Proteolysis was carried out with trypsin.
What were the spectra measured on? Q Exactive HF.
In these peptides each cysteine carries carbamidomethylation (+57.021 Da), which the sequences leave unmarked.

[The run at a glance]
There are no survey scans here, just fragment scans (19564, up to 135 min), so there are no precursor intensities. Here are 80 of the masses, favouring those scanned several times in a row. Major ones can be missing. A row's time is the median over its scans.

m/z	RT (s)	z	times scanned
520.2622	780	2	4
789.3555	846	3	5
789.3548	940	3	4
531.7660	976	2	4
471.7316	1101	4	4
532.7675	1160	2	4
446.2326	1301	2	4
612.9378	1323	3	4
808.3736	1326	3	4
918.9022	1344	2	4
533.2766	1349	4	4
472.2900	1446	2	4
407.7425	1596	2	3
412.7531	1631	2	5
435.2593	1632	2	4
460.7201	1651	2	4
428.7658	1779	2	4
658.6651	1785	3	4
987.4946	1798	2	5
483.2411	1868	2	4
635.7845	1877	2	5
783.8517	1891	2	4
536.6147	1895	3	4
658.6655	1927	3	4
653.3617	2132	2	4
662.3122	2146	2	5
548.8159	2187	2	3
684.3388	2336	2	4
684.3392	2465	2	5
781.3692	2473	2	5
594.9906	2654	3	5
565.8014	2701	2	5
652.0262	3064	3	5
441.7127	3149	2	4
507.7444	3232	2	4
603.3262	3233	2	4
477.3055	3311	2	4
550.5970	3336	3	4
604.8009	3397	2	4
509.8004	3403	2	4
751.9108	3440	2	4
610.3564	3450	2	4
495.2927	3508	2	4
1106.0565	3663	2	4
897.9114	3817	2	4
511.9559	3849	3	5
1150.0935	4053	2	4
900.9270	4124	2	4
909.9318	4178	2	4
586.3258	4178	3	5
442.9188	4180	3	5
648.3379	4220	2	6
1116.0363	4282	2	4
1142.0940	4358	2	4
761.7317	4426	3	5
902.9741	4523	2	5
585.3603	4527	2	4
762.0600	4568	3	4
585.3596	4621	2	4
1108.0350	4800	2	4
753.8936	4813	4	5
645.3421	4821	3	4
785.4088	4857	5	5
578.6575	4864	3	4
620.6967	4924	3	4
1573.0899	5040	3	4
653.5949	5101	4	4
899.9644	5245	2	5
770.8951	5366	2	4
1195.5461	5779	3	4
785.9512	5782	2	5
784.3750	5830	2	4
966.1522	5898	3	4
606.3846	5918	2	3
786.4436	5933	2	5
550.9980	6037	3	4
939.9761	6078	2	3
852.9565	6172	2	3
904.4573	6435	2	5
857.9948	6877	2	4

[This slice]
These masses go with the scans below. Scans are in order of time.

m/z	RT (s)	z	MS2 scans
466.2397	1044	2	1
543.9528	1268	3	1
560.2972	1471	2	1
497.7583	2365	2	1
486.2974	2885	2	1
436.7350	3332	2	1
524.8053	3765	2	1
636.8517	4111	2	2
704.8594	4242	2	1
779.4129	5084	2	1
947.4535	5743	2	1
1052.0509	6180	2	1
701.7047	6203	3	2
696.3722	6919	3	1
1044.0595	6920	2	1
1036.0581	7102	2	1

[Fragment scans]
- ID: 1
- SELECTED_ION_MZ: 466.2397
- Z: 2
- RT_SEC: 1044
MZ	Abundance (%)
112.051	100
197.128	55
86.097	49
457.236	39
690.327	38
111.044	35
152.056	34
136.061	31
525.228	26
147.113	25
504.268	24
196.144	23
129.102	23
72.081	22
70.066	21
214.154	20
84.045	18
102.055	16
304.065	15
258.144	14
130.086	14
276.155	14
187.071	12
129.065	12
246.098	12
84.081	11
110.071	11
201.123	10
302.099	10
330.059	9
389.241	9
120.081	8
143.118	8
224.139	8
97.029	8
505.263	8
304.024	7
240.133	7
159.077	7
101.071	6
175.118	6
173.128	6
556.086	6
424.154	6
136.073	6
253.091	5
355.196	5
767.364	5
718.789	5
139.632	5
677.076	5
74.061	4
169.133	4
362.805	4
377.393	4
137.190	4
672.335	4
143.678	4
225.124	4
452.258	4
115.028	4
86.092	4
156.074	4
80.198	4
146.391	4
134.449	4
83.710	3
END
Assignment: QIGEDIEK
P(correct): 99%
What each peak is: 84.045 immonium E-18, 84.081 immonium K-17, 86.097 immonium L/I, 101.071 a1, 102.055 immonium E, 129.102 y1-18, 130.086 y1-17, 147.113 y1, 214.154 a2, 224.139 b2-18, 225.124 b2-17, 258.144 y2-18, 276.155 y2, 302.099 internal GED, 389.241 y3, 457.236 prec-18^2, 504.268 y4, 525.228 b5-18, 690.327 y6, 767.364 b7-18

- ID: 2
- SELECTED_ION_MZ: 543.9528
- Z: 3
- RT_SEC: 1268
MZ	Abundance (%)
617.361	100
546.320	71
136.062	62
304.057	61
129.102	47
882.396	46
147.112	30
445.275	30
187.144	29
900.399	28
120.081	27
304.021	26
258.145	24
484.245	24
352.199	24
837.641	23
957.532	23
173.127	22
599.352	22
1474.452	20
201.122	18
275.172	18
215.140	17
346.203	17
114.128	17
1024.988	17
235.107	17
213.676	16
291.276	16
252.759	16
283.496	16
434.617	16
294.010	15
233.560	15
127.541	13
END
Assignment: TIHSDTSGTLATVAQK
P(correct): 99%
What each peak is: 129.102 y1-18, 147.112 y1, 173.127 internal TV-28, 187.144 a2, 201.122 internal TV, 215.140 b2, 258.145 y2-17, 275.172 y2, 346.203 y3, 352.199 b3, 445.275 y4, 546.320 y5, 599.352 y6-18, 617.361 y6, 882.396 b9-18, 900.399 b9, 957.532 y10-18

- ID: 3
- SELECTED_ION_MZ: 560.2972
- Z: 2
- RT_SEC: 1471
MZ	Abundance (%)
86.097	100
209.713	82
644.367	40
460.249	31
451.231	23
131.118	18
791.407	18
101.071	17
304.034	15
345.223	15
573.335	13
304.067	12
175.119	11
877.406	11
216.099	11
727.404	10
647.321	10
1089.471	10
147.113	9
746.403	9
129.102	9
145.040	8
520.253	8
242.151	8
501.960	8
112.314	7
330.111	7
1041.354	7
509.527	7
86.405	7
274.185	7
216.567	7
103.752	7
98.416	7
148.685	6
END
Assignment: ISQM[Oxidation]AIDAVR
P(correct): 99%
What each peak is: 86.097 immonium L/I, 101.071 immonium Q, 175.119 y1, 216.099 internal SQ, 274.185 y2, 345.223 y3, 451.231 y8-18^2, 460.249 y4, 573.335 y5, 644.367 y6, 727.404 y7-64, 791.407 y7

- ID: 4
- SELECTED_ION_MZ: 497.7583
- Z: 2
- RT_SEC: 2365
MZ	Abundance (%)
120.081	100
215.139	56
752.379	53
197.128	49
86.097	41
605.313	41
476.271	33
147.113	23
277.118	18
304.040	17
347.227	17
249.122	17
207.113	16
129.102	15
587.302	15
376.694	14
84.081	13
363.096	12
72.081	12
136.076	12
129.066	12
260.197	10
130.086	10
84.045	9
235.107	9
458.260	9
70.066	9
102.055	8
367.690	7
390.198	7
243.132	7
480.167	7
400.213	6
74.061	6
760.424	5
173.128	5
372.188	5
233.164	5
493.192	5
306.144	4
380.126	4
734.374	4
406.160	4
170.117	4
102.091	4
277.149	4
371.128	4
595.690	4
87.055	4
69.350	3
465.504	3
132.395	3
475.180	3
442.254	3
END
Assignment: EIFEESLK
P(correct): 99%
What each peak is: 84.045 immonium E-18, 84.081 immonium K-17, 86.097 immonium L/I, 102.055 a1, 120.081 immonium F, 129.102 y1-18, 130.086 y1-17, 147.113 y1, 215.139 a2, 243.132 b2, 249.122 internal FE-28, 260.197 y2, 277.118 internal FE, 347.227 y3, 367.690 y6-18^2, 372.188 b3-18, 376.694 y6^2, 390.198 b3, 406.160 internal FEE, 458.260 y4-18, 476.271 y4, 493.192 internal FEES, 587.302 y5-18, 605.313 y5, 734.374 y6-18, 752.379 y6

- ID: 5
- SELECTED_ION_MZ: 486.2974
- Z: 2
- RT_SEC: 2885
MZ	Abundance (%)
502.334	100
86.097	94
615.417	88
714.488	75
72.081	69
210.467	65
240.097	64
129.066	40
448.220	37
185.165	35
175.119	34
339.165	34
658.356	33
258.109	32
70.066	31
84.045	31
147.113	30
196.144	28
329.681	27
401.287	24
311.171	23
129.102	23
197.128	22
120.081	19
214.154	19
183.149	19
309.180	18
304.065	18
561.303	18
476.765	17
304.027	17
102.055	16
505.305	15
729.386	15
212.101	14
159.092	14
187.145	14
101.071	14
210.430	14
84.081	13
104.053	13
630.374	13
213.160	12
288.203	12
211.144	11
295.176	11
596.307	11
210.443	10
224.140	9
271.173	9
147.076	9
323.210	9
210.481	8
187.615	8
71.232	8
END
Assignment: EQVITILR
P(correct): 99%
What each peak is: 72.081 immonium V, 84.045 immonium E-18, 86.097 immonium L/I, 101.071 immonium Q, 102.055 a1, 175.119 y1, 185.165 internal VI-28, 213.160 internal VI, 240.097 b2-18, 258.109 b2, 271.173 y2-17, 288.203 y2, 339.165 b3-18, 401.287 y3, 502.334 y4, 615.417 y5, 714.488 y6

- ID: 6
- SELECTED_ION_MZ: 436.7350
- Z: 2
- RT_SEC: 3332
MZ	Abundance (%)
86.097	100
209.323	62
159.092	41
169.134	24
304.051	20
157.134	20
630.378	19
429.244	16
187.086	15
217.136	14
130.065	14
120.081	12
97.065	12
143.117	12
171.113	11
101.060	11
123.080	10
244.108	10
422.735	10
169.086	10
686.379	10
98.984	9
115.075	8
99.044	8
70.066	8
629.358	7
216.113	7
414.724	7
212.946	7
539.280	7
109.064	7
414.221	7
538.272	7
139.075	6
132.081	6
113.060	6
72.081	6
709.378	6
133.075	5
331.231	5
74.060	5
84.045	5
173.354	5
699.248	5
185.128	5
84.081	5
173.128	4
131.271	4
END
Assignment: no confident match

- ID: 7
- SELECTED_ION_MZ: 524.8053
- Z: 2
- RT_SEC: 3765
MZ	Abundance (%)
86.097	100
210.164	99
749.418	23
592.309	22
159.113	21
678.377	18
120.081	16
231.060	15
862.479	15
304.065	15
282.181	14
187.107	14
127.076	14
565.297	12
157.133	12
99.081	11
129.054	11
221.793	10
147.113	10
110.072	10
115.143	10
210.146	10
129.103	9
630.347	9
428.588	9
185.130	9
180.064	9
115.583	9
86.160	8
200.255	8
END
Assignment: VSLAIEAFAK
P(correct): 99%
What each peak is: 86.097 immonium L/I, 120.081 immonium F, 129.103 y1-18, 147.113 y1, 159.113 a2, 187.107 b2, 282.181 b3-18, 565.297 y5, 678.377 y6, 749.418 y7

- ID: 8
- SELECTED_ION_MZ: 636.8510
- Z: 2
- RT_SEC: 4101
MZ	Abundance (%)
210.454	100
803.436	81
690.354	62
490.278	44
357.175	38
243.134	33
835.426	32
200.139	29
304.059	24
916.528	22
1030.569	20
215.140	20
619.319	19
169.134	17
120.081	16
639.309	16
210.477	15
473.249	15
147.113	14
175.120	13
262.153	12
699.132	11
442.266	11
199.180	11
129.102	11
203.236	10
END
Assignment: LENILAEPFAR
P(correct): 99%
What each peak is: 120.081 immonium F, 175.120 y1, 215.140 a2, 243.134 b2, 357.175 b3, 473.249 y4-17, 490.278 y4, 619.319 y5, 690.354 y6, 803.436 y7, 916.528 y8, 1030.569 y9

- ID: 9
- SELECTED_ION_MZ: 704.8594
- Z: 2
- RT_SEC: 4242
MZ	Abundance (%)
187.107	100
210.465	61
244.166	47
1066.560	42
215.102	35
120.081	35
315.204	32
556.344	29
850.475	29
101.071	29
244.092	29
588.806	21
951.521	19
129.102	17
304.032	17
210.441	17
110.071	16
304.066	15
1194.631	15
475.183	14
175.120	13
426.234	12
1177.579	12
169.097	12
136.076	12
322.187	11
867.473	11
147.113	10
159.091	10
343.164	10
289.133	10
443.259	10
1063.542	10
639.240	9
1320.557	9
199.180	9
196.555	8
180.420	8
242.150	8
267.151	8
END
Assignment: DVQDTFFLQAPK
P(correct): 99%
What each peak is: 101.071 immonium Q, 120.081 immonium F, 129.102 y1-18, 147.113 y1, 169.097 internal AP, 187.107 a2, 215.102 b2, 242.150 internal LQ, 244.092 internal QD, 244.166 y2, 315.204 y3, 343.164 b3, 426.234 y4-17, 443.259 y4, 556.344 y5, 588.806 y10-18^2, 850.475 y7, 951.521 y8, 1066.560 y9, 1177.579 y10-17, 1194.631 y10

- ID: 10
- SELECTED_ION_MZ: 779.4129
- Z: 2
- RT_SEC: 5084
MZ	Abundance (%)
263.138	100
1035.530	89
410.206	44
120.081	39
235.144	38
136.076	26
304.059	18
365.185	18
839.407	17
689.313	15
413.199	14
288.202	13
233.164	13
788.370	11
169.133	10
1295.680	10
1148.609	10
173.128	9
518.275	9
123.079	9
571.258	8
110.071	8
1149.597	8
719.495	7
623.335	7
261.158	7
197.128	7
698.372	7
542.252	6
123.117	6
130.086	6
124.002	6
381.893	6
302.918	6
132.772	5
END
Assignment: VYFLPVTDEFVTK
P(correct): 90%
What each peak is: 120.081 immonium F, 130.086 y1-17, 136.076 immonium Y, 169.133 internal PV-28, 197.128 internal PV, 233.164 internal FL-28, 235.144 a2, 261.158 internal FL, 263.138 b2, 410.206 b3, 413.199 internal PVTD, 518.275 y9^2, 623.335 y5, 689.313 internal PVTDEF, 839.407 y7, 1035.530 y9, 1148.609 y10, 1295.680 y11

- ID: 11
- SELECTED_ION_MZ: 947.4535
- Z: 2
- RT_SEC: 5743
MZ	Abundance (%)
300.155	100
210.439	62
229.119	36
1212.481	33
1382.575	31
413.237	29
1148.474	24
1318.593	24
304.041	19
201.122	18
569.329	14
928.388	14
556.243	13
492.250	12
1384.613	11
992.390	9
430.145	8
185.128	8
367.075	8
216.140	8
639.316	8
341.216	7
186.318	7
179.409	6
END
Assignment: DIALVGIGYSDSFFM[Oxidation]DK
P(correct): 99%
What each peak is: 185.128 internal IA, 201.122 a2, 229.119 b2, 300.155 b3, 341.216 internal ALVG, 413.237 b4, 556.243 y4, 569.329 b6, 639.316 y5-64, 992.390 y8, 1212.481 y10, 1318.593 y12-64, 1382.575 y12

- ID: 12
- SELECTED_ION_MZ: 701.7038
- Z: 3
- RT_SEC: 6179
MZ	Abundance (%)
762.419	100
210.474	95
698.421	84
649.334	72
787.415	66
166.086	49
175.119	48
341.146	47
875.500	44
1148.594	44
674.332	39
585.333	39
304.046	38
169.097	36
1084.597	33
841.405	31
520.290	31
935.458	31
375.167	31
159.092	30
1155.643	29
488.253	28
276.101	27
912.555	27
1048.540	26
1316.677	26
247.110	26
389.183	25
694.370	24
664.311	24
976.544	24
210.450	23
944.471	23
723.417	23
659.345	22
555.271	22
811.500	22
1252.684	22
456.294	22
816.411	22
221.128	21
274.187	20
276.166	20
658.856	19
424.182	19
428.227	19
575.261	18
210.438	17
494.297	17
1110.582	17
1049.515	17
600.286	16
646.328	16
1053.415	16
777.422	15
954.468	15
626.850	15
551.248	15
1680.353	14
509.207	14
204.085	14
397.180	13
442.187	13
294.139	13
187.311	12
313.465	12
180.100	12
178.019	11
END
Assignment: VM[Oxidation]QLWLPAGDTLLEM[Oxidation]VVR
P(correct): 99%
What each peak is: 159.092 immonium W, 175.119 y1, 247.110 b2, 274.187 y2, 341.146 internal PAGD, 375.167 b3, 389.183 internal M[Oxidation]QL, 428.227 internal QLW, 456.294 y4-64, 488.253 b4, 520.290 y4, 575.261 internal M[Oxidation]QLW, 585.333 y5-64, 649.334 y5, 674.332 b5, 698.421 y6-64, 723.417 b6-64, 762.419 y6, 787.415 b6, 811.500 y7-64, 875.500 y7, 912.555 y8-64, 976.544 y8, 1084.597 y10-64, 1148.594 y10, 1252.684 y12-64, 1316.677 y12

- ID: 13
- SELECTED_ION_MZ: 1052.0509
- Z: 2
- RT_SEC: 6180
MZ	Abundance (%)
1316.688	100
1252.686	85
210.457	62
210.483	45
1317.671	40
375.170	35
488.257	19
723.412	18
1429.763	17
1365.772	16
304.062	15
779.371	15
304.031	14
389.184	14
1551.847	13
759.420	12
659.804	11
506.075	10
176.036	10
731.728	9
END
The same neutral mass as scan 12, at another charge and at about the same time. Shared peaks include that scan's b3, b4 and y12.
Assignment: VM[Oxidation]QLWLPAGDTLLEM[Oxidation]VVR
P(correct): 60%
What each peak is: 375.170 b3, 389.184 internal M[Oxidation]QL, 488.257 b4, 1252.686 y12-64, 1316.688 y12, 1365.772 y13-64, 1429.763 y13, 1551.847 y14-64

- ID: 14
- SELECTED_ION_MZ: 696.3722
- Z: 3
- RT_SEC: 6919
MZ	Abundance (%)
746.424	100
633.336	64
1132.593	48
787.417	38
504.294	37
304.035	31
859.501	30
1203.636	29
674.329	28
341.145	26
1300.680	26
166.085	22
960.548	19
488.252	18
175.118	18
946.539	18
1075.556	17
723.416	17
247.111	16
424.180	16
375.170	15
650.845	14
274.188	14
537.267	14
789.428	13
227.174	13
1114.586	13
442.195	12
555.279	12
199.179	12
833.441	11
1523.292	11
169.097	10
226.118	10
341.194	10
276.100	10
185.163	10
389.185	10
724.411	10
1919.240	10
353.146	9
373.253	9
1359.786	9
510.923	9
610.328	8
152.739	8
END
Relative to scan 12, this peptide measures about 15.99 Da lighter. Recurring here: scan 12's b2, b3, b4, b5, b6, y1 and y2. Shifted by that mass: that scan's y4 to 504.294, y5 to 633.336, y6 to 746.424, y7 to 859.501, y8 to 960.548.
Assignment: VM[Oxidation]QLWLPAGDTLLEMVVR
P(correct): 99%
What each peak is: 169.097 internal PA, 175.118 y1, 199.179 internal LL-28, 226.118 internal PAG, 227.174 internal LL, 247.111 b2, 274.188 y2, 276.100 internal M[Oxidation]Q, 341.145 internal PAGD, 373.253 y3, 375.170 b3, 389.185 internal M[Oxidation]QL, 442.195 internal PAGDT, 488.252 b4, 504.294 y4, 555.279 internal PAGDTL, 610.328 b5-64, 633.336 y5, 650.845 y12^2, 674.329 b5, 723.416 b6-64, 746.424 y6, 787.417 b6, 859.501 y7, 960.548 y8, 1114.586 y10-18, 1132.593 y10, 1203.636 y11, 1300.680 y12

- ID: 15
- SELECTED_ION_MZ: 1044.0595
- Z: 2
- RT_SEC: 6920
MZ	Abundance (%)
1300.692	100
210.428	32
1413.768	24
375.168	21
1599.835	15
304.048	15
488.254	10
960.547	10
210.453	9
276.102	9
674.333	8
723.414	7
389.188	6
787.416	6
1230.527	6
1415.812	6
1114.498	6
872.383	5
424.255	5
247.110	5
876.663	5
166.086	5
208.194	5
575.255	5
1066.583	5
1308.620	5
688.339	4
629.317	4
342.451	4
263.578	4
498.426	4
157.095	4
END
The same neutral mass as scan 14, in a different charge state and at about the same time. Recurring here: scan 14's b2, b3, b4, b5, b6, y8 and y12.
Assignment: VM[Oxidation]QLWLPAGDTLLEMVVR
P(correct): 90%
What each peak is: 247.110 b2, 276.102 internal M[Oxidation]Q, 375.168 b3, 424.255 b4-64, 488.254 b4, 674.333 b5, 723.414 b6-64, 787.416 b6, 960.547 y8, 1300.692 y12, 1413.768 y13, 1599.835 y14

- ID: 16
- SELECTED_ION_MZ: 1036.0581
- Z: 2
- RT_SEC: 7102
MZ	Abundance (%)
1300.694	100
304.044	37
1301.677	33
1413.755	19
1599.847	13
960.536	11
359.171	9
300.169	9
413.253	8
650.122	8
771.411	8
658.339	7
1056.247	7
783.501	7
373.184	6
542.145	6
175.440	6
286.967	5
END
Compared with scan 14, the neutral mass is about 15.99 Da lighter. Recurring here: that scan's y8 and y12. Moved by the same mass: scan 14's b3 to 359.171, b5 to 658.339, b6 to 771.411.
Assignment: VMQLWLPAGDTLLEMVVR
P(correct): 90%
What each peak is: 300.169 internal LW, 359.171 b3, 373.184 internal MQL, 413.253 internal LWL, 658.339 b5, 771.411 b6, 960.536 y8, 1300.694 y12, 1413.755 y13, 1599.847 y14

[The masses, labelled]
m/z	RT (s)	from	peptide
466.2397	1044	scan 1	QIGEDIEK
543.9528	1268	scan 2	TIHSDTSGTLATVAQK
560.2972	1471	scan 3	ISQM[Oxidation]AIDAVR
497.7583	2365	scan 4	EIFEESLK
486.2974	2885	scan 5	EQVITILR
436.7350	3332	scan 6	not assigned
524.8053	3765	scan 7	VSLAIEAFAK
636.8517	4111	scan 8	LENILAEPFAR
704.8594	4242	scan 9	DVQDTFFLQAPK
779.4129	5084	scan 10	VYFLPVTDEFVTK
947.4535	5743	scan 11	DIALVGIGYSDSFFM[Oxidation]DK
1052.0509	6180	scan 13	VM[Oxidation]QLWLPAGDTLLEM[Oxidation]VVR (uncertain)
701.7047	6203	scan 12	VM[Oxidation]QLWLPAGDTLLEM[Oxidation]VVR
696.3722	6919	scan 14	VM[Oxidation]QLWLPAGDTLLEMVVR
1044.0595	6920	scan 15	VM[Oxidation]QLWLPAGDTLLEMVVR
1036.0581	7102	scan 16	VMQLWLPAGDTLLEMVVR